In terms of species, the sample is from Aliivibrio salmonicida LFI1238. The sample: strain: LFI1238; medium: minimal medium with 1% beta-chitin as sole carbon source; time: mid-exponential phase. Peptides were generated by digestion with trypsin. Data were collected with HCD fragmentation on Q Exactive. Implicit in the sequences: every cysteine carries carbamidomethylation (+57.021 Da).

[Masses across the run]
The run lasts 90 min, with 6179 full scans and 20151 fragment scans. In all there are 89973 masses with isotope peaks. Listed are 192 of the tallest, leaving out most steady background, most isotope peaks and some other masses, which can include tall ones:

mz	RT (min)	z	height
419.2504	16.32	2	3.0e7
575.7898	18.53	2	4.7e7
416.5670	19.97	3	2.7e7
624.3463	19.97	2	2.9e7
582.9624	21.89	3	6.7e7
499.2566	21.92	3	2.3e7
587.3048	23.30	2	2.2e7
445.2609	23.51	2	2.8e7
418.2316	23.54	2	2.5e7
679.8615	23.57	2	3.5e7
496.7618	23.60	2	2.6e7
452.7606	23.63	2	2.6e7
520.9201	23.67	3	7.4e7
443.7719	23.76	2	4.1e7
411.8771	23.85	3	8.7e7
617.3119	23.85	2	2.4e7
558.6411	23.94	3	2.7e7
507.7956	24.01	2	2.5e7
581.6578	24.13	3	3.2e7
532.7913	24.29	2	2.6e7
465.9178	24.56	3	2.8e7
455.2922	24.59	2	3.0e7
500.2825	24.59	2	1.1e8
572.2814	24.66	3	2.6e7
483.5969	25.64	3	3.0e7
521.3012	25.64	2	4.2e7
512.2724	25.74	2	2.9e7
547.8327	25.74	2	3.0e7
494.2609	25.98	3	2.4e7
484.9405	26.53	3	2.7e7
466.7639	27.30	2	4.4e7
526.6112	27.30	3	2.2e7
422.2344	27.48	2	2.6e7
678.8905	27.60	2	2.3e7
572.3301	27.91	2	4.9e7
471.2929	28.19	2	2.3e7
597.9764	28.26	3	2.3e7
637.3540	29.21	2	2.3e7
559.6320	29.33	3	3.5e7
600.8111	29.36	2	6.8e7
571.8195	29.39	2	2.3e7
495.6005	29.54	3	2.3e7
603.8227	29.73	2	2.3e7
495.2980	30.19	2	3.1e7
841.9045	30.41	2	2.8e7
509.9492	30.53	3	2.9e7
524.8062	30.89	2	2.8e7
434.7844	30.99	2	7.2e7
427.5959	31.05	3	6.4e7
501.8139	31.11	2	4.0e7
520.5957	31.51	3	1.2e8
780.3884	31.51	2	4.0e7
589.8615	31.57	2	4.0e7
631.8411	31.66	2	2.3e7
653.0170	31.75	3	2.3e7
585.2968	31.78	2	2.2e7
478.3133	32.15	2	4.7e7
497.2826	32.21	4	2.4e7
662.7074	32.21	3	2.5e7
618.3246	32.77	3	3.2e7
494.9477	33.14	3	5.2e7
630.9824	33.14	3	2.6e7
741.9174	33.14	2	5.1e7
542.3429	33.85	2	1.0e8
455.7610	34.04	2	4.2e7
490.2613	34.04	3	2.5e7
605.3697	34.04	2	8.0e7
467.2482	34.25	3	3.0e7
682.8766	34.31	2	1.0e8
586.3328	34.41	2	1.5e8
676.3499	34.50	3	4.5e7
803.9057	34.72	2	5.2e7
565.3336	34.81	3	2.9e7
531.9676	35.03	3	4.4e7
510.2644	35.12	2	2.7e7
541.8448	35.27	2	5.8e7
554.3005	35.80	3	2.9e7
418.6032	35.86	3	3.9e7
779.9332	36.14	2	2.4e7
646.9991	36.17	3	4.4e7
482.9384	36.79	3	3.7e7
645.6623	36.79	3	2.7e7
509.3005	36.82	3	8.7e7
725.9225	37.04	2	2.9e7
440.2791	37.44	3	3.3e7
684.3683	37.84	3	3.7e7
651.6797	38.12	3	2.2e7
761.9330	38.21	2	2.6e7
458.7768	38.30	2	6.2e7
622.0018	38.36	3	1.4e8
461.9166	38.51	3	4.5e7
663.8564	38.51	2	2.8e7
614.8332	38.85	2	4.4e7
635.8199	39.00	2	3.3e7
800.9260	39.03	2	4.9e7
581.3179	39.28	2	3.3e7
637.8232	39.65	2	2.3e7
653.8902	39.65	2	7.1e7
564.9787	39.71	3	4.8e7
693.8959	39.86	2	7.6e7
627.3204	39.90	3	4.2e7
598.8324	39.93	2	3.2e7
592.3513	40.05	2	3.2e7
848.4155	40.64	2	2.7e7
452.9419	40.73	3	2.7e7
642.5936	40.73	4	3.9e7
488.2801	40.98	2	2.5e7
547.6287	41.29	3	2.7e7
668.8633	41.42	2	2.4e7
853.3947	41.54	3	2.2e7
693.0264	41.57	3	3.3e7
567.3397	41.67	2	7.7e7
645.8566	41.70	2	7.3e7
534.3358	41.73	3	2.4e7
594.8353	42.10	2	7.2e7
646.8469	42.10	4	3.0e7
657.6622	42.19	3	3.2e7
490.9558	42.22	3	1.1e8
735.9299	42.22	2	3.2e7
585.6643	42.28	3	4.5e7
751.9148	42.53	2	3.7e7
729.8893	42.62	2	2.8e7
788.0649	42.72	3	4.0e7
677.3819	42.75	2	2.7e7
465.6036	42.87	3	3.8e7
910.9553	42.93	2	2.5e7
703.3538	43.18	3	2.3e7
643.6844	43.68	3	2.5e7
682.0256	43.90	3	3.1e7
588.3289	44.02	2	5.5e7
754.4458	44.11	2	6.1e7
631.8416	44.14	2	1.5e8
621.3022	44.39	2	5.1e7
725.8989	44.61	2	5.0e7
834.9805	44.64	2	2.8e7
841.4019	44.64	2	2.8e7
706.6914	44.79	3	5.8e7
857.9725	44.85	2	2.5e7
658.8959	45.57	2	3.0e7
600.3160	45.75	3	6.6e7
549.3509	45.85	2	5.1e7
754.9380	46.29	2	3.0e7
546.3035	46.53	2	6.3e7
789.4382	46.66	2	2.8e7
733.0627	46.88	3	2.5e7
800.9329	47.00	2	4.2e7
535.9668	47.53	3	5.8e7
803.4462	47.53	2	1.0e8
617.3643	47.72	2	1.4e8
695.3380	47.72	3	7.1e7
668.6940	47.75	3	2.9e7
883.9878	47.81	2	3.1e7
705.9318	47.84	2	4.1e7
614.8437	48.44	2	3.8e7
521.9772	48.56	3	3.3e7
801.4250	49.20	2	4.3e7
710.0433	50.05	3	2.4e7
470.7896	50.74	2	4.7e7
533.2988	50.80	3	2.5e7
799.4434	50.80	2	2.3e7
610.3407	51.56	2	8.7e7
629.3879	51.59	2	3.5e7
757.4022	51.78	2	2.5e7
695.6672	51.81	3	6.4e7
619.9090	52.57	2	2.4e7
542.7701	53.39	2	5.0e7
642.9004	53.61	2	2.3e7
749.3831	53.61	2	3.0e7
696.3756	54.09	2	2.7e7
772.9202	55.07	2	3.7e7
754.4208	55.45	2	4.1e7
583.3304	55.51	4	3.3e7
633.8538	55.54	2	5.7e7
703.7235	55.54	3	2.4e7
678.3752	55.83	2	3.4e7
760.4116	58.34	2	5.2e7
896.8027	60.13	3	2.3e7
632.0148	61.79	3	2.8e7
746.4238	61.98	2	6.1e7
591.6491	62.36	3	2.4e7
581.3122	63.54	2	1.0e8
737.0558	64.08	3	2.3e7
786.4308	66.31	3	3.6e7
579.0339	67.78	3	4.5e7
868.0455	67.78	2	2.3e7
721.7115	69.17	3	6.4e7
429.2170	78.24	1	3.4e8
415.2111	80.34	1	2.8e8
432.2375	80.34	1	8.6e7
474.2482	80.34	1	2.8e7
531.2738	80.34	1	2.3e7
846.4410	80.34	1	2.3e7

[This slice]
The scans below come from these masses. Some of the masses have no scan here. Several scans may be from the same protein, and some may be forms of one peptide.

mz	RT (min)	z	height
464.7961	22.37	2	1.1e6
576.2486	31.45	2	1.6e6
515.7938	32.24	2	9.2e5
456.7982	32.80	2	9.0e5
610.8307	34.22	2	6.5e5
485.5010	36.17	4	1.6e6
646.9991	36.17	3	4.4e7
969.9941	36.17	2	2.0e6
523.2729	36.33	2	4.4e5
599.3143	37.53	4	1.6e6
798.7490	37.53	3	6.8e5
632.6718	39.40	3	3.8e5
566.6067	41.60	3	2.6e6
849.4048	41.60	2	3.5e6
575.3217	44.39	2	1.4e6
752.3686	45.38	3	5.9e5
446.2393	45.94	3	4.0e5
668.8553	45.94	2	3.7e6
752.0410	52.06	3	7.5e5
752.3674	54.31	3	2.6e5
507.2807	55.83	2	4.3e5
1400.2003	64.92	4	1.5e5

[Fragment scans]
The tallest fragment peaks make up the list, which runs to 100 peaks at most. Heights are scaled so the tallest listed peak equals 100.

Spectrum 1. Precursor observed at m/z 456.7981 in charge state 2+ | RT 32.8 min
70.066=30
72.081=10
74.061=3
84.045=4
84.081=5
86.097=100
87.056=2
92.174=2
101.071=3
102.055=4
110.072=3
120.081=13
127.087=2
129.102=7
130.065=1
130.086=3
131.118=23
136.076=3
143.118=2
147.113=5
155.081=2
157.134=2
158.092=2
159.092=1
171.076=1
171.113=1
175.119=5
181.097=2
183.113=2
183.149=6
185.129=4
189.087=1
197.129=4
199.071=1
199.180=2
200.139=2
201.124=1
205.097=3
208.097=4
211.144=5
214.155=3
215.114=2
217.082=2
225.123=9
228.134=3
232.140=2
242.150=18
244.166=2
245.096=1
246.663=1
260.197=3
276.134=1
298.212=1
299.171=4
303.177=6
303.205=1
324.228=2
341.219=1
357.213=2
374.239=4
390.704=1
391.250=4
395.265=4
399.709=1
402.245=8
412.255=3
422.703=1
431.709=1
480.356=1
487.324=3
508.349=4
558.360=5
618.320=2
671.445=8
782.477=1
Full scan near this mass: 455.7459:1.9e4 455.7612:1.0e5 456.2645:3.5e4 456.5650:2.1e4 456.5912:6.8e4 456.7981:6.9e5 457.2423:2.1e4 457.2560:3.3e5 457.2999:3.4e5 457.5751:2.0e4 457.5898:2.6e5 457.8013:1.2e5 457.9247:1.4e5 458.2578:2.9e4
Leading candidate: LQIALNLK
Chance of being right: 0.99
Labelled peaks:
84.045,immonium Q-NH3
84.081,immonium K-NH3
86.097,immonium L/I
87.056,immonium N
101.071,immonium Q
129.102,y1-H2O
130.086,y1-NH3
147.113,y1
157.134,int IA-CO
185.129,int IA
200.139,int LN-CO
214.155,a2
225.123,b2-NH3
228.134,int LN
242.150,b2
244.166,y4²⁺
260.197,y2
298.212,int IAL
299.171,int ALN
341.219,int LNL
357.213,y3-NH3
374.239,y3
412.255,int IALN
487.324,y4
558.360,y5
671.445,y6
782.477,y7-NH3
Looks chimeric with: LPLLAPM[Oxidation]SEVAGR (3+, m/z 457.26): y1 175.119, b2 211.144, y2 232.140, y3 303.177, b3 324.228, y4 402.245, b5 508.349, y6 618.320

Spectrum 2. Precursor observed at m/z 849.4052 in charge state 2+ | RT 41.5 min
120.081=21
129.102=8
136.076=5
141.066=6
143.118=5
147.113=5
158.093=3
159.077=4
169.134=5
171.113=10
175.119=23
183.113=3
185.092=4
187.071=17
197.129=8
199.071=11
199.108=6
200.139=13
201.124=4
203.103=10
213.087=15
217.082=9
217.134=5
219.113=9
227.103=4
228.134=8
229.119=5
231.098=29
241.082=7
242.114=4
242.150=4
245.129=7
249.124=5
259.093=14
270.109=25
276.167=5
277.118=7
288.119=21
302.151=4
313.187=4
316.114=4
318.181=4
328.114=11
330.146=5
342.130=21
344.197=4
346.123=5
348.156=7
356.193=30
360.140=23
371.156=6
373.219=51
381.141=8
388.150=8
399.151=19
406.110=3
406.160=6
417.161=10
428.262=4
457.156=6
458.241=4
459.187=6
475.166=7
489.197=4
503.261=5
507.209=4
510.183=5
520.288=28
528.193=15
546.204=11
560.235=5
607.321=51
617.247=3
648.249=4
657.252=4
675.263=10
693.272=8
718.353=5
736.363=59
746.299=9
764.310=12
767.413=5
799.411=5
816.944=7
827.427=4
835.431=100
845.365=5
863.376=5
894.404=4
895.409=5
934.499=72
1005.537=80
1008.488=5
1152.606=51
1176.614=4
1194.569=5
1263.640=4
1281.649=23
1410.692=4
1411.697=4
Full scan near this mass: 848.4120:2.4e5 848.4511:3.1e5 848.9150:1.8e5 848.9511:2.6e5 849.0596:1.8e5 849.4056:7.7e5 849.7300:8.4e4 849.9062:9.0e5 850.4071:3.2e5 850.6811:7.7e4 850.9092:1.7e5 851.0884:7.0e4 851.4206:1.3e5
Leading candidate: ADTEEFAVVESFPTR
Chance of being right: 0.99
Labelled peaks:
120.081,immonium F
143.118,int AV-CO
158.093,y1-NH3
159.077,a2
171.113,int AV
175.119,y1
187.071,b2
199.071,int DT-H2O
199.108,int PT
201.124,int VE-CO
203.103,int TE-CO
213.087,int TE-H2O
217.082,int DT
217.134,int FP-CO
219.113,int FA
229.119,int VE
231.098,int TE
241.082,int EE-H2O
245.129,int FP
249.124,int EF-CO
259.093,int EE
270.109,b3-H2O
276.167,y2
277.118,int EF
288.119,b3
318.181,int FAV
328.114,int DTE-H2O
330.146,int EFA-H2O
342.130,int TEE-H2O
346.123,int DTE
348.156,int EFA
356.193,y3-NH3
360.140,int TEE
373.219,y3
388.150,int EEF-H2O
399.151,b4-H2O
406.160,int EEF
417.161,b4
475.166,int DTEE
503.261,y4-NH3
507.209,int TEEF
520.288,y4
528.193,b5-H2O
546.204,b5
607.321,y5
675.263,b6-H2O
693.272,b6
718.353,y6-H2O
736.363,y6
746.299,b7-H2O
764.310,b7
835.431,y7
845.365,b8-H2O
863.376,b8
934.499,y8
1005.537,y9
1152.606,y10
1263.640,y11-H2O
1281.649,y11
1410.692,y12
1411.697,y12+i

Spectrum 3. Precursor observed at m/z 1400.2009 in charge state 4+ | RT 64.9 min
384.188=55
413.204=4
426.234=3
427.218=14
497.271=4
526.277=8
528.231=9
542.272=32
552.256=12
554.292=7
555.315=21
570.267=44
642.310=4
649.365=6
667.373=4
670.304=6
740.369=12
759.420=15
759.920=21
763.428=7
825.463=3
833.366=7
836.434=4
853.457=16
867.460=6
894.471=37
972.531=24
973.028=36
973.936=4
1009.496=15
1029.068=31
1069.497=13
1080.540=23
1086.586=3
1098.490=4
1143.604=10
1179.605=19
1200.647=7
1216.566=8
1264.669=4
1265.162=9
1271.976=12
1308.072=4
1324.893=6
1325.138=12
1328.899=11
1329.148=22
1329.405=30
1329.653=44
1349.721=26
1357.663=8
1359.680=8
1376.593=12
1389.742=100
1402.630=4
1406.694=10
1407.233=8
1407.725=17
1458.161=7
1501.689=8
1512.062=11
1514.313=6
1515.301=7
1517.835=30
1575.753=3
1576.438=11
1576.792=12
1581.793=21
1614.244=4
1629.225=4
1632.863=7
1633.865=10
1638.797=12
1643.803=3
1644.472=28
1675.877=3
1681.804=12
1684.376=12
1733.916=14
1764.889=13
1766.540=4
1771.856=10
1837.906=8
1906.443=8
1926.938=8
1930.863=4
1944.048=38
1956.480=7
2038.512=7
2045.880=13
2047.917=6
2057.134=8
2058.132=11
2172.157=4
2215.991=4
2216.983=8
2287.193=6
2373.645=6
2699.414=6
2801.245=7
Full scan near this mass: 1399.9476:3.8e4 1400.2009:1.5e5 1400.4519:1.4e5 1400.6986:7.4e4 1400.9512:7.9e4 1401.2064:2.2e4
Leading candidate: no peptide assigned

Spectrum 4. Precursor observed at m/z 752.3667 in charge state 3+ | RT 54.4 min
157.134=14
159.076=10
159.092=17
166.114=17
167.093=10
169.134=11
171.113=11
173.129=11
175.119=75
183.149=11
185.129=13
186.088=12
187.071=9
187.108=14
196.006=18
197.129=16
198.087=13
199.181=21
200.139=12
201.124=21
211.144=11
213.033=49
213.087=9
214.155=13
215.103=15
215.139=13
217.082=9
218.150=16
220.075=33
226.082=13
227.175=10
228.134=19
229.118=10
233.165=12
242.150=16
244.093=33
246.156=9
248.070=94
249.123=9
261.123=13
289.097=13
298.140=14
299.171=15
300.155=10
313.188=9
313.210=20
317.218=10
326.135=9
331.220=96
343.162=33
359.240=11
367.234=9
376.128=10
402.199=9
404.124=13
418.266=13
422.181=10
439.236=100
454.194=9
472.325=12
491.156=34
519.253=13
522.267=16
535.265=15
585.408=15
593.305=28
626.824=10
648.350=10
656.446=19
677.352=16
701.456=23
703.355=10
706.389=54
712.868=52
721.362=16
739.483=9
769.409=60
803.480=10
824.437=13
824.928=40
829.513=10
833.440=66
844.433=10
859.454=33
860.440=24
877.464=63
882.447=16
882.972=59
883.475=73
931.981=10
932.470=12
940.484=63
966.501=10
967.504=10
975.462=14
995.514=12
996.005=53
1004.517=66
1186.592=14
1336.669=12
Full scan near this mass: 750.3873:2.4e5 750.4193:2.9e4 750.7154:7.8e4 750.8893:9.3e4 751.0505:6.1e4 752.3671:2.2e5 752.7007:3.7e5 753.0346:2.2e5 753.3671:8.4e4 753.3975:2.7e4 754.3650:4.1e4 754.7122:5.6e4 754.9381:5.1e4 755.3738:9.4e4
Leading candidate: SCQDVQLATFLN[Deamidated]GFINDRR
Chance of being right: 0.99
Labelled peaks:
157.134,int LA-CO
166.114,y2²⁺
175.119,y1
185.129,int LA
187.108,int DV-CO
200.139,int VQ-CO
201.124,int LN[Deamidated]-CO
214.155,int QL-CO
215.103,int DV
220.075,a2
228.134,int VQ
229.118,int LN[Deamidated]
242.150,int QL
244.093,int QD
248.070,b2
249.123,int TF
289.097,int CQ
313.188,int QLA
313.210,y2-H2O
331.220,y2
343.162,int QDV
376.128,b3
404.124,int CQD
439.236,y7²⁺
491.156,b4
626.824,y10²⁺
677.352,y11²⁺
712.868,y12²⁺
769.409,y13²⁺
824.437,y14-H2O²⁺
824.928,y14-NH3²⁺
833.440,y14²⁺
859.454,y7-H2O
860.440,y7-NH3
877.464,y7
882.972,y15²⁺
883.475,y15²⁺+i
931.981,y16-NH3²⁺
940.484,y16²⁺
975.462,y8-NH3
995.514,y17-H2O²⁺
996.005,y17-NH3²⁺
1004.517,y17²⁺
1336.669,y11-NH3

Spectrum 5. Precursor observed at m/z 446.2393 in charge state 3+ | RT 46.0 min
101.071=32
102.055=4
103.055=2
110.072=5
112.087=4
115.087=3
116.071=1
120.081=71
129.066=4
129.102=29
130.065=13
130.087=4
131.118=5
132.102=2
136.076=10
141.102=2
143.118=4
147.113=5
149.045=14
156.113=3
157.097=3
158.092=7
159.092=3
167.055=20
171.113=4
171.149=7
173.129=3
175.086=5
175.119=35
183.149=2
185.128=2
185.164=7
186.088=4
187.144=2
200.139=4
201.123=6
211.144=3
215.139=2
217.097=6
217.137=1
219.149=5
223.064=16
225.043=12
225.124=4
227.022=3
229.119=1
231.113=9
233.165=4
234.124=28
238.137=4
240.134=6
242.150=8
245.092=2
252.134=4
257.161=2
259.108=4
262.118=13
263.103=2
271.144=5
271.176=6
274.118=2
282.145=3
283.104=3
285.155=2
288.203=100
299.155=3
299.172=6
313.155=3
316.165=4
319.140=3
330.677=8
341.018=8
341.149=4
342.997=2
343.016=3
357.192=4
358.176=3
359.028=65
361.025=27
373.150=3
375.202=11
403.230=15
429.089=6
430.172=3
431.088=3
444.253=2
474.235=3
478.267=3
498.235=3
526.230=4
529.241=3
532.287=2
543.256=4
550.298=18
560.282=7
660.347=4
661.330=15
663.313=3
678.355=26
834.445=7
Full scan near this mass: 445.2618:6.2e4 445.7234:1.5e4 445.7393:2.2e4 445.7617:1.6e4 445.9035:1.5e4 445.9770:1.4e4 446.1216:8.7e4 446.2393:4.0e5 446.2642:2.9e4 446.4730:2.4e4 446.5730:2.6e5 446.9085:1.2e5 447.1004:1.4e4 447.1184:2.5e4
Leading candidate: NFLQGVQFDLR
Chance of being right: 0.99
Labelled peaks:
101.071,immonium Q
112.087,immonium R-NH3
120.081,immonium F
129.102,int GV-CO
157.097,int GV
158.092,y1-NH3
175.119,y1
186.088,int QG
201.123,int DL-CO
229.119,int DL
234.124,a2
242.150,int LQ
245.092,b2-NH3
262.118,b2
263.103,int FD
271.176,y2-NH3
285.155,int QGV
288.203,y2
299.172,int LQG
330.677,y5-H2O²⁺
357.192,b3-H2O
358.176,b3-NH3
375.202,b3
403.230,y3
532.287,y4-H2O
543.256,b5-NH3
550.298,y4
560.282,b5
660.347,y5-H2O
661.330,y5-NH3
678.355,y5
834.445,y7

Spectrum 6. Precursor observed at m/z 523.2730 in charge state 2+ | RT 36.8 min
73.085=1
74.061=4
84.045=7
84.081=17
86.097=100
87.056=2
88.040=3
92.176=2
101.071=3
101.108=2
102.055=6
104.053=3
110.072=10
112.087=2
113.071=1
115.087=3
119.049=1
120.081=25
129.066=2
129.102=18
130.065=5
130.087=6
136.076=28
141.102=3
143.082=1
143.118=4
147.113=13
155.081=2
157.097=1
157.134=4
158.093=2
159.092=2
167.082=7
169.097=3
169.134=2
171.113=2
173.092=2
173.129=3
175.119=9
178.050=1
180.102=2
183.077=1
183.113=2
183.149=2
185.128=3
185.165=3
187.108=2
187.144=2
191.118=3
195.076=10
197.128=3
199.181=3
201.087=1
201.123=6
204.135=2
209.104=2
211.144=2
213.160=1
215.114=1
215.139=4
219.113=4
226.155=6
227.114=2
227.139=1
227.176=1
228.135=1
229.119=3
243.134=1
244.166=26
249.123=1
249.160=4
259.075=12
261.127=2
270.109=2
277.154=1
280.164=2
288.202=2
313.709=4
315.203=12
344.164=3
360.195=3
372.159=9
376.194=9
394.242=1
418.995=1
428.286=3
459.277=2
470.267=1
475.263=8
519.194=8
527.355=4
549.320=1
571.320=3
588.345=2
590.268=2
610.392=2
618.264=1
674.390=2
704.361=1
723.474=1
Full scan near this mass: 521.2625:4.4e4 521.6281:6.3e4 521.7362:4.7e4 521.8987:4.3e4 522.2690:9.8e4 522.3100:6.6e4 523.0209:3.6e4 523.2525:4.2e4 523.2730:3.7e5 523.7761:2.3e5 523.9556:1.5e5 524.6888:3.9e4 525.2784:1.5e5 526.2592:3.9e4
Leading candidate: [Gln->pyro-Glu]-QM[Oxidation]IM[Oxidation]VLAPK
Chance of being right: 0.99
Labelled peaks:
84.045,a1
84.081,immonium K-NH3
86.097,immonium L/I
101.071,immonium Q
101.108,immonium K
104.053,immonium M
129.102,y1-H2O
130.087,y1-NH3
141.102,int AP-CO
147.113,y1
157.134,int LA-CO
169.097,int AP
185.128,int LA
185.165,int VL-CO
195.076,b2-CH4SO
213.160,int VL
226.155,y2-H2O
227.139,y2-NH3
244.166,y2
259.075,b2
261.127,int M[Oxidation]I
315.203,y3
344.164,a3
360.195,int IM[Oxidation]V
372.159,b3
394.242,y7²⁺
428.286,y4
519.194,b4
527.355,y5
590.268,a5
610.392,y6-CH4SO
618.264,b5
674.390,y6
723.474,y7-CH4SO
Looks chimeric with: LKDEFAIYIVGSGR (3+, m/z 523.29): y1 175.119, y4 376.194, y5 475.263, y6 588.345, b6 704.361

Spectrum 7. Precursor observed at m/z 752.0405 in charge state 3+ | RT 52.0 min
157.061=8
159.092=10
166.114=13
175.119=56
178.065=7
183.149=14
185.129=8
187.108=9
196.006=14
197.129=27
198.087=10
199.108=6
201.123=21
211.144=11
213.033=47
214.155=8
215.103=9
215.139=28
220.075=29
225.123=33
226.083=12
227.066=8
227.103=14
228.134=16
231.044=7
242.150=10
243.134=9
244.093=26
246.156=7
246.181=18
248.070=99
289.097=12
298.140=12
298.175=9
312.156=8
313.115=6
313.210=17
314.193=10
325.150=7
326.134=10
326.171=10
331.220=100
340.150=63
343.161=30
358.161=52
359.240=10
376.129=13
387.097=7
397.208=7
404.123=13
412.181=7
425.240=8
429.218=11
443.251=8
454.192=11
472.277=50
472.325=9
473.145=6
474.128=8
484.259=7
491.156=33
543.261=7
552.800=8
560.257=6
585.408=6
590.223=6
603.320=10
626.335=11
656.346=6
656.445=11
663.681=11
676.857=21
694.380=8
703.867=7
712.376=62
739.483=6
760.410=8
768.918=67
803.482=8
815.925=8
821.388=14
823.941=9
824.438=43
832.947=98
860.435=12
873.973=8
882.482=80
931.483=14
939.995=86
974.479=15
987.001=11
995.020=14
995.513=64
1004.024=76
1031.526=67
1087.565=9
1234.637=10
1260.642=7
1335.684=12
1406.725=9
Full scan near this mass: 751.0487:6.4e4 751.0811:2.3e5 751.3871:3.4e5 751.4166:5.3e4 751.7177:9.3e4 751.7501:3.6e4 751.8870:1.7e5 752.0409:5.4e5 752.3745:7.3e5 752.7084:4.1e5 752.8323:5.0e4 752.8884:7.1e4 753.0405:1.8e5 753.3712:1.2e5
Against scan 4, this peptide measures about 0.98 Da lighter. Recurring here: that scan's b2, b3, b4, y1, y2 and y2²⁺. Shifted by that mass, divided by the ion's charge: scan 4's y10²⁺ to 626.335, y11²⁺ to 676.857, y12²⁺ to 712.376, y13²⁺ to 768.918, y14²⁺ to 832.947.
Leading candidate: SCQDVQLATFLNGFINDRR
Chance of being right: 0.99
Labelled peaks:
166.114,y2²⁺
175.119,y1
185.129,int LA
187.108,int DV-CO
214.155,int QL-CO
215.103,int DV
220.075,a2
228.134,int VQ
242.150,int QL
244.093,int QD
248.070,b2
289.097,int CQ
313.210,y2-H2O
314.193,y2-NH3
331.220,y2
343.161,int QDV
376.129,b3
404.123,int CQD
429.218,y3-NH3
473.145,b4-H2O
474.128,b4-NH3
491.156,b4
543.261,y4-NH3
552.800,y9²⁺
590.223,b5
626.335,y10²⁺
656.346,y5-NH3
676.857,y11²⁺
703.867,y12-NH3²⁺
712.376,y12²⁺
760.410,y13-NH3²⁺
768.918,y13²⁺
823.941,y14-H2O²⁺
824.438,y14-NH3²⁺
832.947,y14²⁺
860.435,y7-NH3
873.973,y15-NH3²⁺
882.482,y15²⁺
931.483,y16-NH3²⁺
939.995,y16²⁺
974.479,y8-NH3
995.020,y17-H2O²⁺
995.513,y17-NH3²⁺
1004.024,y17²⁺
1087.565,y9-NH3
1234.637,y10-NH3
1335.684,y11-NH3
1406.725,y12-NH3

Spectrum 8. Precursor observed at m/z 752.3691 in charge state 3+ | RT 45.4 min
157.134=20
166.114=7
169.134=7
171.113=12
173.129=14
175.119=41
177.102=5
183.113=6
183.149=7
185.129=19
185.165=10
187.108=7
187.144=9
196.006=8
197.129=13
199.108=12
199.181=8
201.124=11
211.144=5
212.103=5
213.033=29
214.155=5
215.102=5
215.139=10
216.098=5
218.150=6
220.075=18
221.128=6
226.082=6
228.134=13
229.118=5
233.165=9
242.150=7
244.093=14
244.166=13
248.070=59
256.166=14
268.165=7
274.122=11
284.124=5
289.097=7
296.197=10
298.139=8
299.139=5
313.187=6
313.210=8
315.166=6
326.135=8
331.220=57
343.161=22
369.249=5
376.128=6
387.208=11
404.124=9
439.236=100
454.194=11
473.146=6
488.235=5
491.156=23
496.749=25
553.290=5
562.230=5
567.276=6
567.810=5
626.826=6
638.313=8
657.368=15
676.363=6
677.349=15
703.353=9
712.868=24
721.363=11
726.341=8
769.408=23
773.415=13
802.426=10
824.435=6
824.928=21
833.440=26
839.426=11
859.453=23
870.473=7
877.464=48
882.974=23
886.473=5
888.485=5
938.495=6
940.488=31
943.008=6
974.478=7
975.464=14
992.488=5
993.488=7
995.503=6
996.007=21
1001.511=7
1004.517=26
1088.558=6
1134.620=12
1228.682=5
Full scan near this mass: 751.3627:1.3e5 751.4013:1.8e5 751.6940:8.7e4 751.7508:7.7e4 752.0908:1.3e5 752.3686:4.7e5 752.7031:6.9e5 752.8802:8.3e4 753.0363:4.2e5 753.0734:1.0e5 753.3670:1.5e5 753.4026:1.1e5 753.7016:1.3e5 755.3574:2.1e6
Same precursor as scan 4, but 9 min earlier. The peaks in common include that scan's y10²⁺, y11²⁺, y12²⁺, y13²⁺, y14²⁺, y15²⁺, y16²⁺ and y17²⁺.
Leading candidate: SCQDVQLATFLN[Deamidated]GFINDRR
Chance of being right: 0.99
Labelled peaks:
157.134,int LA-CO
166.114,y2²⁺
175.119,y1
185.129,int LA
187.108,int DV-CO
201.124,int LN[Deamidated]-CO
214.155,int QL-CO
215.102,int DV
216.098,int QD-CO
220.075,a2
228.134,int VQ
229.118,int LN[Deamidated]
242.150,int QL
244.093,int QD
248.070,b2
289.097,int CQ
313.187,int QLA
313.210,y2-H2O
331.220,y2
343.161,int QDV
376.128,b3
404.124,int CQD
439.236,y7²⁺
473.146,b4-H2O
488.235,y8-NH3²⁺
491.156,b4
496.749,y8²⁺
553.290,y9²⁺
626.826,y10²⁺
677.349,y11²⁺
712.868,y12²⁺
769.408,y13²⁺
802.426,y6-H2O
824.435,y14-H2O²⁺
824.928,y14-NH3²⁺
833.440,y14²⁺
859.453,y7-H2O
877.464,y7
882.974,y15²⁺
940.488,y16²⁺
974.478,y8-H2O
975.464,y8-NH3
992.488,y8
995.503,y17-H2O²⁺
996.007,y17-NH3²⁺
1004.517,y17²⁺
1088.558,y9-NH3

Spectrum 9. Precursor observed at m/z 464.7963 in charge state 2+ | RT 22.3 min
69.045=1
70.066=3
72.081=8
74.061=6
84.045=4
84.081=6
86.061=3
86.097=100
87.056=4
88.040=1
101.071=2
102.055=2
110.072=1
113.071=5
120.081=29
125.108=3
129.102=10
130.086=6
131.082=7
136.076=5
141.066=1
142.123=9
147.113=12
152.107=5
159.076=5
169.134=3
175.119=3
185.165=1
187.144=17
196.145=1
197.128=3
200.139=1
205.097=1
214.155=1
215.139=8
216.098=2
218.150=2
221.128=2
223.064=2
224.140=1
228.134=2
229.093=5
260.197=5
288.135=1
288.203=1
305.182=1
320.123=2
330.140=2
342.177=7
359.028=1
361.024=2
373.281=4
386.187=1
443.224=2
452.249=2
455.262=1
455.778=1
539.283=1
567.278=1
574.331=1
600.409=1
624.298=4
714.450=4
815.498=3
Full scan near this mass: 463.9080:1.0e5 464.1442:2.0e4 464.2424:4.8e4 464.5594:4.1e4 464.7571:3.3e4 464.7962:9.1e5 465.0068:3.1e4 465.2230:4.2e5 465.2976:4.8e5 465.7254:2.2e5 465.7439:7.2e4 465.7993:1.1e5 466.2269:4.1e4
Leading candidate: LTNNIILK
Chance of being right: 0.99
Labelled peaks:
74.061,immonium T
84.081,immonium K-NH3
86.097,immonium L/I
87.056,immonium N
129.102,y1-H2O
130.086,y1-NH3
147.113,y1
187.144,a2
197.128,b2-H2O
200.139,int NI-CO
215.139,b2
216.098,int TN
228.134,int NI
229.093,int NN
260.197,y2
330.140,int TNN
342.177,int NNI
373.281,y3
443.224,b4
455.262,int NNII
539.283,b5-NH3
600.409,y5
714.450,y6
815.498,y7
Looks chimeric with: GTFGDFSAK (2+, m/z 465.22): b2 159.076, y2 218.150, y3 305.182, y4 452.249, y5 567.278, y6 624.298

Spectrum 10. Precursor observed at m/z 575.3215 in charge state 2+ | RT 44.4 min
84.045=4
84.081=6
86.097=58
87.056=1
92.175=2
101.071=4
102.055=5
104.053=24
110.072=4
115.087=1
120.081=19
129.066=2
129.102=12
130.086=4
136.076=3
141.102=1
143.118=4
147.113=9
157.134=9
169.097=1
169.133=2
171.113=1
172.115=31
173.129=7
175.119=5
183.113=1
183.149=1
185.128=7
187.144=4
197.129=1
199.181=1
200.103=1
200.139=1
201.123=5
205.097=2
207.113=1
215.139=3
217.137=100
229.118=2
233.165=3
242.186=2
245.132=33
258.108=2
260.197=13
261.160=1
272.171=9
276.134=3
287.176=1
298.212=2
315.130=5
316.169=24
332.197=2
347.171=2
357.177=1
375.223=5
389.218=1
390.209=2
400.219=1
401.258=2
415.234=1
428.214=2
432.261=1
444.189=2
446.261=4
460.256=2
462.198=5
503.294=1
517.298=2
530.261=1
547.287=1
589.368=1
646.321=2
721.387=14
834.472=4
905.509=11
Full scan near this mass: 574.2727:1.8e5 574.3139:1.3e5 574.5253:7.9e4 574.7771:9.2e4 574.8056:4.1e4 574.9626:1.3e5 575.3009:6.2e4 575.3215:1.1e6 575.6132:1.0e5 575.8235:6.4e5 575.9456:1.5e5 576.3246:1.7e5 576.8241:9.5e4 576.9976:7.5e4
Leading candidate: MIALFGAADLK
Chance of being right: 0.99
Labelled peaks:
84.081,immonium K-NH3
86.097,immonium L/I
101.071,int GA-CO
104.053,immonium M
120.081,immonium F
129.066,int GA
129.102,y1-H2O
130.086,y1-NH3
147.113,y1
157.134,int IA-CO
185.128,int IA
200.103,int GAA
201.123,int DL-CO
205.097,int FG
217.137,a2
229.118,int DL
233.165,int LF-CO
242.186,y2-H2O
245.132,b2
258.108,int AAD
260.197,y2
261.160,int LF
276.134,int FGA
298.212,int IAL
315.130,int GAAD
316.169,b3
332.197,int ALF
347.171,int FGAA
375.223,y3
389.218,int ALFG
446.261,y4
517.298,y5
721.387,y7
834.472,y8
905.509,y9

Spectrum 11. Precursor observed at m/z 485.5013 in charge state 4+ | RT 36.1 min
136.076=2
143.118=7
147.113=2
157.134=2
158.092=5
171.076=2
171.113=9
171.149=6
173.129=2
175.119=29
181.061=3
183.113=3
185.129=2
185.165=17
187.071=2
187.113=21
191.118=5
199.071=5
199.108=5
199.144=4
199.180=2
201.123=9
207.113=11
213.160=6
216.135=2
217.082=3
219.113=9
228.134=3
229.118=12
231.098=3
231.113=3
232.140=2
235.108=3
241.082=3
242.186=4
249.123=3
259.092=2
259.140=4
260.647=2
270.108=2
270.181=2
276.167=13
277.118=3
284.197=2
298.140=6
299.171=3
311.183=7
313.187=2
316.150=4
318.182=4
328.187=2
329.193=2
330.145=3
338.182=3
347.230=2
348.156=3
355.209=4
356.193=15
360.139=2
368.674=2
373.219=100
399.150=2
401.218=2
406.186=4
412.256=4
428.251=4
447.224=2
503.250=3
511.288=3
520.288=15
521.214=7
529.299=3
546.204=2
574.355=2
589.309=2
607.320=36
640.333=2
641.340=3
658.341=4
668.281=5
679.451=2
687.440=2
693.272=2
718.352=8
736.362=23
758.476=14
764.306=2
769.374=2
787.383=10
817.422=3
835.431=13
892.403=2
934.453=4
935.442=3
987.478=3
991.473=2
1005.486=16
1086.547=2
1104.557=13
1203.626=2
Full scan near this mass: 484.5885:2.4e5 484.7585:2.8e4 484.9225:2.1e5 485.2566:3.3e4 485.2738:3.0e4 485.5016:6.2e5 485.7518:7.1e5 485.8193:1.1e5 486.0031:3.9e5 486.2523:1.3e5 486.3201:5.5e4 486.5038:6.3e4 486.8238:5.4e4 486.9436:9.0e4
Relative to scan 2, the neutral mass is about 241.18 Da heavier. Recurring here: scan 2's y1, y2, y3, y4, y5, y6 and y7. Moved by the same mass: scan 2's b2 to 428.251 (b4 here), b3 to 529.299 (b5 here), b4 to 658.341 (b6 here), b5 to 787.383 (b7 here), b6 to 934.453 (b8 here).
Leading candidate: LKADTEEFAVVESFPTR
Chance of being right: 0.99
Labelled peaks:
143.118,int AV-CO
158.092,y1-NH3
171.113,int AV
171.149,int VV-CO
175.119,y1
187.071,int AD
187.113,y3²⁺
191.118,int FA-CO
199.071,int DT-H2O
199.108,int PT
199.144,int VV
201.123,int VE-CO
207.113,int SF-CO
217.082,int DT
219.113,int FA
229.118,int VE
231.098,int TE
235.108,int SF
241.082,int EE-H2O
242.186,b2
249.123,int EF-CO
259.092,int EE
259.140,y2-NH3
260.647,y4²⁺
270.181,int AVV
276.167,y2
277.118,int EF
298.140,int VES-H2O
316.150,int VES
318.182,int FAV
328.187,int VVE
330.145,int EFA-H2O
348.156,int EFA
355.209,y3-H2O
356.193,y3-NH3
360.139,int TEE
373.219,y3
428.251,b4
447.224,int EFAV
503.250,b9²⁺
511.288,b5-H2O
520.288,y4
529.299,b5
589.309,y5-H2O
607.320,y5
640.333,b6-H2O
658.341,b6
718.352,y6-H2O
736.362,y6
769.374,b7-H2O
787.383,b7
817.422,y7-H2O
835.431,y7
934.453,b8
987.478,b9-H2O
1005.486,b9
1086.547,b10-H2O
1104.557,b10
1203.626,b11

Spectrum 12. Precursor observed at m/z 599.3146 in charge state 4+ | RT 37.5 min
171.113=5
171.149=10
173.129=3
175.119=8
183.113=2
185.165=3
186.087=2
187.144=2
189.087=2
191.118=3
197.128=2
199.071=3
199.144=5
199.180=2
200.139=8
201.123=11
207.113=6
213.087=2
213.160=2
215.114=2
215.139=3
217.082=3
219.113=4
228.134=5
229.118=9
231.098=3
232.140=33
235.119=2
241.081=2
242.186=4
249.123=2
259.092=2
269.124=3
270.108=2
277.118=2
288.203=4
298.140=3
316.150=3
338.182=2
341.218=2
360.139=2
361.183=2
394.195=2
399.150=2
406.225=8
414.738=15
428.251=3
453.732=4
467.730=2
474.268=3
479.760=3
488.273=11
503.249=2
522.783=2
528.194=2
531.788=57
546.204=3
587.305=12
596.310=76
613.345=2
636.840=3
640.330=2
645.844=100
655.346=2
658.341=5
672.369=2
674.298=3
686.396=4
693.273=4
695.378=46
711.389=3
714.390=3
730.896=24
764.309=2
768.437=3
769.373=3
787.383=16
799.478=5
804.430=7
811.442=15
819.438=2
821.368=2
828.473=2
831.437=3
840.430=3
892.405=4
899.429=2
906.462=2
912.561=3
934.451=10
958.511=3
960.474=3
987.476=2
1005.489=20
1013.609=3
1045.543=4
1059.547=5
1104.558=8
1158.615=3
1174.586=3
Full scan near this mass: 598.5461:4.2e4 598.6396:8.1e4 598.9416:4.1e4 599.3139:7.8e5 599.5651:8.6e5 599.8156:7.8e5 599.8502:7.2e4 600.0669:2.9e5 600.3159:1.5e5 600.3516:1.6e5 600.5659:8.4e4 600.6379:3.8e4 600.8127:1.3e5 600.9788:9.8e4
Compared with scan 11, the neutral mass is about 455.25 Da heavier. Shared peaks include scan 11's b4, b6, b7, b8, b9, b9²⁺, b10 and y1. Moved by the same mass, divided by the ion's charge: that scan's y3 to 828.473 (y7 here), y3²⁺ to 414.738 (y7²⁺ here), y4²⁺ to 488.273 (y8²⁺ here).
Leading candidate: LKADTEEFAVVESFPTRIEGR
Chance of being right: 0.99
Labelled peaks:
171.113,int AV
171.149,int VV-CO
175.119,y1
189.087,int DT-CO
191.118,int FA-CO
199.071,int DT-H2O
199.144,int VV
200.139,int KA
201.123,int VE-CO
213.087,int TE-H2O
215.114,y2-NH3
217.082,int DT
219.113,int FA
229.118,int VE
231.098,int TE
232.140,y2
241.081,int EE-H2O
242.186,b2
249.123,int EF-CO
259.092,int EE
277.118,int EF
298.140,int VES-H2O
316.150,int VES
360.139,int TEE
361.183,y3
394.195,b7²⁺
406.225,y7-NH3²⁺
414.738,y7²⁺
428.251,b4
467.730,b8²⁺
474.268,y4
479.760,y8-NH3²⁺
488.273,y8²⁺
503.249,b9²⁺
522.783,y9-H2O²⁺
531.788,y9²⁺
587.305,y10-H2O²⁺
596.310,y10²⁺
613.345,y5-NH3
636.840,y11-H2O²⁺
640.330,b6-H2O
645.844,y11²⁺
658.341,b6
695.378,y12²⁺
714.390,y6-NH3
730.896,y13²⁺
769.373,b7-H2O
787.383,b7
804.430,y14²⁺
811.442,y7-NH3
828.473,y7
906.462,a8
934.451,b8
958.511,y8-NH3
987.476,b9-H2O
1005.489,b9
1045.543,y9-NH3
1104.558,b10
1174.586,y10-NH3
Looks chimeric with: NATILNQVLGR (2+, m/z 599.85): b2 186.087, y6 686.396, y7 799.478, y8 912.561, y9 1013.609

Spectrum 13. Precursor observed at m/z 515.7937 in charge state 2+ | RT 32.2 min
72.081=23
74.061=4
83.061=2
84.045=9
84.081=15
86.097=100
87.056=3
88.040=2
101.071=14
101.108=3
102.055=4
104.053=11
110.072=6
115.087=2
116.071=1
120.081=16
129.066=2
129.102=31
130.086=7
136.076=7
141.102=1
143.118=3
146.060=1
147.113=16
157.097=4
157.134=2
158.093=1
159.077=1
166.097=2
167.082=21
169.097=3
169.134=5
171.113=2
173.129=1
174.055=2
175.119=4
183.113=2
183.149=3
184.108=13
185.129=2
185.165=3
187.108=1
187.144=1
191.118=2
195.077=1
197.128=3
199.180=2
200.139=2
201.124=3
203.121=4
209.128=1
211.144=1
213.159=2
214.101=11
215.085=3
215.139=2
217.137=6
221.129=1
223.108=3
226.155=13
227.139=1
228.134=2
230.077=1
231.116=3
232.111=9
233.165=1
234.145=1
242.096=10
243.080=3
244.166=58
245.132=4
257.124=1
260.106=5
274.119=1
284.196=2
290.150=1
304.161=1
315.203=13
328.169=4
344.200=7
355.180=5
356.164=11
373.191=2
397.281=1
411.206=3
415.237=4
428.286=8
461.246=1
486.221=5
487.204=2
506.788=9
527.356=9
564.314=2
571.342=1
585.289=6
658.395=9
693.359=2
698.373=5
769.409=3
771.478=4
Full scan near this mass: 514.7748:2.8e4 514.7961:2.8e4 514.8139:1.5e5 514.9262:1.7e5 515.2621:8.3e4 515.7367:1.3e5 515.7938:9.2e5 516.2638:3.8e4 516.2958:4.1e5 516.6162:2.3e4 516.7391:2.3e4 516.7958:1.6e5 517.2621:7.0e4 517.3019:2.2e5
Against scan 6, this peptide measures about 14.96 Da lighter. Recurring here: scan 6's y1, y2, y3, y4 and y5.
Leading candidate: QMIMVLAPK
Chance of being right: 0.99
Labelled peaks:
72.081,immonium V
84.045,immonium Q-NH3
84.081,immonium K-NH3
86.097,immonium L/I
101.071,a1
101.108,immonium K
104.053,immonium M
129.102,y1-H2O
130.086,y1-NH3
141.102,int AP-CO
147.113,y1
157.134,int LA-CO
169.097,int AP
185.129,int LA
185.165,int VL-CO
203.121,int MV-CO
213.159,int VL
217.137,int MI-CO
226.155,y2-H2O
227.139,y2-NH3
231.116,int MV
232.111,a2
242.096,b2-H2O
243.080,b2-NH3
244.166,y2
245.132,int MI
260.106,b2
284.196,int VLA
315.203,y3
344.200,int IMV
355.180,b3-H2O
356.164,b3-NH3
373.191,b3
415.237,int MVLA
428.286,y4
486.221,b4-H2O
487.204,b4-NH3
506.788,parent-H2O²⁺
527.356,y5
585.289,b5-H2O
658.395,y6
698.373,b6-H2O
769.409,b7-H2O
771.478,y7

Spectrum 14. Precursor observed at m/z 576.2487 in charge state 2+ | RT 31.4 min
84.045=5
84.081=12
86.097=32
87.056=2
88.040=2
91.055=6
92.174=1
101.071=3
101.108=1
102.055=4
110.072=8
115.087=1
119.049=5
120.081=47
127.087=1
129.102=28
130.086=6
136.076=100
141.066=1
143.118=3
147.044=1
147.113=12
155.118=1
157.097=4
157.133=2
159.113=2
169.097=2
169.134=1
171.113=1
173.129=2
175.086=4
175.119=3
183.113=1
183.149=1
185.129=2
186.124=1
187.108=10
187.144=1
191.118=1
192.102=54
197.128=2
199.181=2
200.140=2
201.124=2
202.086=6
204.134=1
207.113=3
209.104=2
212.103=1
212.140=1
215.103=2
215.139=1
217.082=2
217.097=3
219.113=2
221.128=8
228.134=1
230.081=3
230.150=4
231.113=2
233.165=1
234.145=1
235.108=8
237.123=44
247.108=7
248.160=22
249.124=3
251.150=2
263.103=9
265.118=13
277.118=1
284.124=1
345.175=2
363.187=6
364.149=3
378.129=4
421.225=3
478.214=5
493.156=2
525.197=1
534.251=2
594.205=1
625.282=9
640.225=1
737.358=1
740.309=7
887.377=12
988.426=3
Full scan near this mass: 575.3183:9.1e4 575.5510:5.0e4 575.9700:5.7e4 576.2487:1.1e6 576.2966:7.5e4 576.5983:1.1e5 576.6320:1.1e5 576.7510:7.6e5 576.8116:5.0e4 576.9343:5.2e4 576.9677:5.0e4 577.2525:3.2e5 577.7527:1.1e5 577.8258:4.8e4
Leading candidate: YTFDFDDTK
Chance of being right: 0.99
Labelled peaks:
84.081,immonium K-NH3
88.040,immonium D
101.108,immonium K
120.081,immonium F
129.102,y1-H2O
130.086,y1-NH3
136.076,immonium Y
147.113,y1
217.082,int DT
221.128,int TF-CO
230.150,y2-H2O
231.113,int TF-H2O
235.108,int FD-CO
237.123,a2
247.108,b2-H2O
248.160,y2
249.124,int TF
263.103,int FD
265.118,b2
345.175,y3-H2O
363.187,y3
364.149,int TFD
378.129,int DFD
478.214,y4
493.156,int DFDD
525.197,int FDFD
625.282,y5
740.309,y6
887.377,y7
988.426,y8

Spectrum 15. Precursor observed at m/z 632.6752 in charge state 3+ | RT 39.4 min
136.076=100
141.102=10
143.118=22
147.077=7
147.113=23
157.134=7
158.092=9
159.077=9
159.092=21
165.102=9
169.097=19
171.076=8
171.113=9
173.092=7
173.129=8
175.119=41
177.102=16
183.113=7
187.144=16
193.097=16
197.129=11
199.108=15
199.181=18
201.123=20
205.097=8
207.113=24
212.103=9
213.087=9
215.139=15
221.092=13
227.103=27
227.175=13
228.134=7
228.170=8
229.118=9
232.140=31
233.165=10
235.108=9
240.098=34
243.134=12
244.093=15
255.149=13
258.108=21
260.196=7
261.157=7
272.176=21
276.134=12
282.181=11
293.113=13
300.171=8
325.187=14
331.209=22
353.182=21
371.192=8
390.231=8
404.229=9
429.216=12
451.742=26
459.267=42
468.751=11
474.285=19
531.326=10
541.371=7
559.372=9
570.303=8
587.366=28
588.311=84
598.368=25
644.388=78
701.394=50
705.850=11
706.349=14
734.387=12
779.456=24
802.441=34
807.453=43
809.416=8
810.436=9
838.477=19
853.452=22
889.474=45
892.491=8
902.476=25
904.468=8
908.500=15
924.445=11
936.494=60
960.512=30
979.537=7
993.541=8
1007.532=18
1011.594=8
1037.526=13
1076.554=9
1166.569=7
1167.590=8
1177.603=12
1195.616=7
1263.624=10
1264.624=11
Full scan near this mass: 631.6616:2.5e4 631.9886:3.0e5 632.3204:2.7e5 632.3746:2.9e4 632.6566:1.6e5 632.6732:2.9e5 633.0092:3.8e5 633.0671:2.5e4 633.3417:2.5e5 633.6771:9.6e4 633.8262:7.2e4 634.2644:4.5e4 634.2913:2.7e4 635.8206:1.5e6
Leading candidate: RFGLLGYEASTLEQVGR
Chance of being right: 0.90
Labelled peaks:
136.076,immonium Y
143.118,int GL-CO
158.092,y1-NH3
159.077,int AS
171.113,int GL
175.119,y1
177.102,int FG-CO
187.144,int TL-CO
193.097,int GY-CO
197.129,int TL-H2O
199.181,int LL-CO
205.097,int FG
215.139,int TL
221.092,int GY
227.175,int LL
228.134,int QV
232.140,y2
240.098,int EQ-H2O
243.134,int LE
258.108,int EQ
293.113,int YE
331.209,y3
353.182,int LEQ-H2O
371.192,int LEQ
404.229,b7²⁺
459.267,y4
468.751,b8²⁺
474.285,b4
559.372,a5
570.303,y5-H2O
587.366,b5
588.311,y5
644.388,b6
701.394,y6
779.456,a7
802.441,y7
807.453,b7
889.474,y8
908.500,a8
936.494,b8
960.512,y9
979.537,a9
1007.532,b9
1076.554,b10-H2O
1177.603,b11-H2O
1195.616,b11

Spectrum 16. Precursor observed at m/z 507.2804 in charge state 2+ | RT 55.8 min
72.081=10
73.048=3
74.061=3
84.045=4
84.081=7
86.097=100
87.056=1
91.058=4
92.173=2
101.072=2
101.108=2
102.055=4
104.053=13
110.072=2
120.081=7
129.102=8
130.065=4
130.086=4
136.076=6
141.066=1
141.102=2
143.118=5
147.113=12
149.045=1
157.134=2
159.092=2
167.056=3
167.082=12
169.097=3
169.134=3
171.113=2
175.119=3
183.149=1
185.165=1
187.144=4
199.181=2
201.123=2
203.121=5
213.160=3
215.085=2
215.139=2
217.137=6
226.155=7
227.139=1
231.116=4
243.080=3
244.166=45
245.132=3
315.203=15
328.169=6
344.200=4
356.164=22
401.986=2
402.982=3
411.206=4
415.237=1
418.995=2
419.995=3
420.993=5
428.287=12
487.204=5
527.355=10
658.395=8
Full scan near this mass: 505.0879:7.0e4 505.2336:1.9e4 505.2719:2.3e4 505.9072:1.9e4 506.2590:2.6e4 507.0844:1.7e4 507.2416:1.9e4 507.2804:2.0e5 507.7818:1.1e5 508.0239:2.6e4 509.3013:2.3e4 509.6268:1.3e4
Against scan 13, the neutral mass is about 17.03 Da lighter. Shared peaks include that scan's y1, y2, y3, y4, y5 and y6. Shifted by that mass: that scan's b2 to 243.080, b3 to 356.164.
Leading candidate: [Gln->pyro-Glu]-QMIMVLAPK
Chance of being right: 0.99
Labelled peaks:
72.081,immonium V
84.045,a1
84.081,immonium K-NH3
86.097,immonium L/I
101.072,immonium Q
101.108,immonium K
104.053,immonium M
129.102,y1-H2O
130.086,y1-NH3
141.102,int AP-CO
147.113,y1
169.097,int AP
185.165,int VL-CO
203.121,int MV-CO
213.160,int VL
215.085,a2
217.137,int MI-CO
226.155,y2-H2O
227.139,y2-NH3
231.116,int MV
243.080,b2
244.166,y2
245.132,int MI
315.203,y3
328.169,a3
344.200,int IMV
356.164,b3
415.237,int MVLA
428.287,y4
487.204,b4
527.355,y5
658.395,y6

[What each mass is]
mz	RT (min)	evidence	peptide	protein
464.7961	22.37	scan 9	LTNNIILK	DUF1456 domain-containing protein (B6EKC4)
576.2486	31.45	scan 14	YTFDFDDTK	DUF1456 domain-containing protein (B6EKC4)
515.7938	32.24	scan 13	QMIMVLAPK	infC
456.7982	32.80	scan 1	LQIALNLK	DUF1456 domain-containing protein (B6EKC4)
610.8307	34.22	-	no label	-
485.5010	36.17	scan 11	LKADTEEFAVVESFPTR	infC
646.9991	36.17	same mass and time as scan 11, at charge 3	LKADTEEFAVVESFPTR	infC
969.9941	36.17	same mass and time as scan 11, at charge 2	LKADTEEFAVVESFPTR	infC
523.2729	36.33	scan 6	[Gln->pyro-Glu]-QM[Oxidation]IM[Oxidation]VLAPK	infC
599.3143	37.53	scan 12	LKADTEEFAVVESFPTRIEGR	infC
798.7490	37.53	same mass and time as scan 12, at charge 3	LKADTEEFAVVESFPTRIEGR	infC
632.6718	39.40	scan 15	RFGLLGYEASTLEQVGR	rpoS
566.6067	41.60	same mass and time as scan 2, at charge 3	ADTEEFAVVESFPTR	infC
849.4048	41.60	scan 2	ADTEEFAVVESFPTR	infC
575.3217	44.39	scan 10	MIALFGAADLK	DUF1456 domain-containing protein (B6EKC4)
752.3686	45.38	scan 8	SCQDVQLATFLN[Deamidated]GFINDRR	DUF1456 domain-containing protein (B6EKC4)
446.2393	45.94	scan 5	NFLQGVQFDLR	DUF1456 domain-containing protein (B6EKC4)
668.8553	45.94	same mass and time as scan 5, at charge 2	NFLQGVQFDLR	DUF1456 domain-containing protein (B6EKC4)
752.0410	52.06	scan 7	SCQDVQLATFLNGFINDRR	DUF1456 domain-containing protein (B6EKC4)
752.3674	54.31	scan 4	SCQDVQLATFLN[Deamidated]GFINDRR	DUF1456 domain-containing protein (B6EKC4)
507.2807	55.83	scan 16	[Gln->pyro-Glu]-QMIMVLAPK	infC
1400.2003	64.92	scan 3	no label	-

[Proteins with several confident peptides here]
- Scans 1, 4, 5, 7, 8, 9, 10 and 14: 6 peptides of DUF1456 domain-containing protein (VSAL_I1323, B6EKC4). These scans cover residues 12-31, 51-69, 83-90, 92-99 and 141-151 of its 164 residues.
- Scans 2, 6, 11, 12, 13 and 16: 4 peptides of Translation initiation factor IF-3 (infC, B6EN33). These scans cover residues 152-181 of its 183 residues.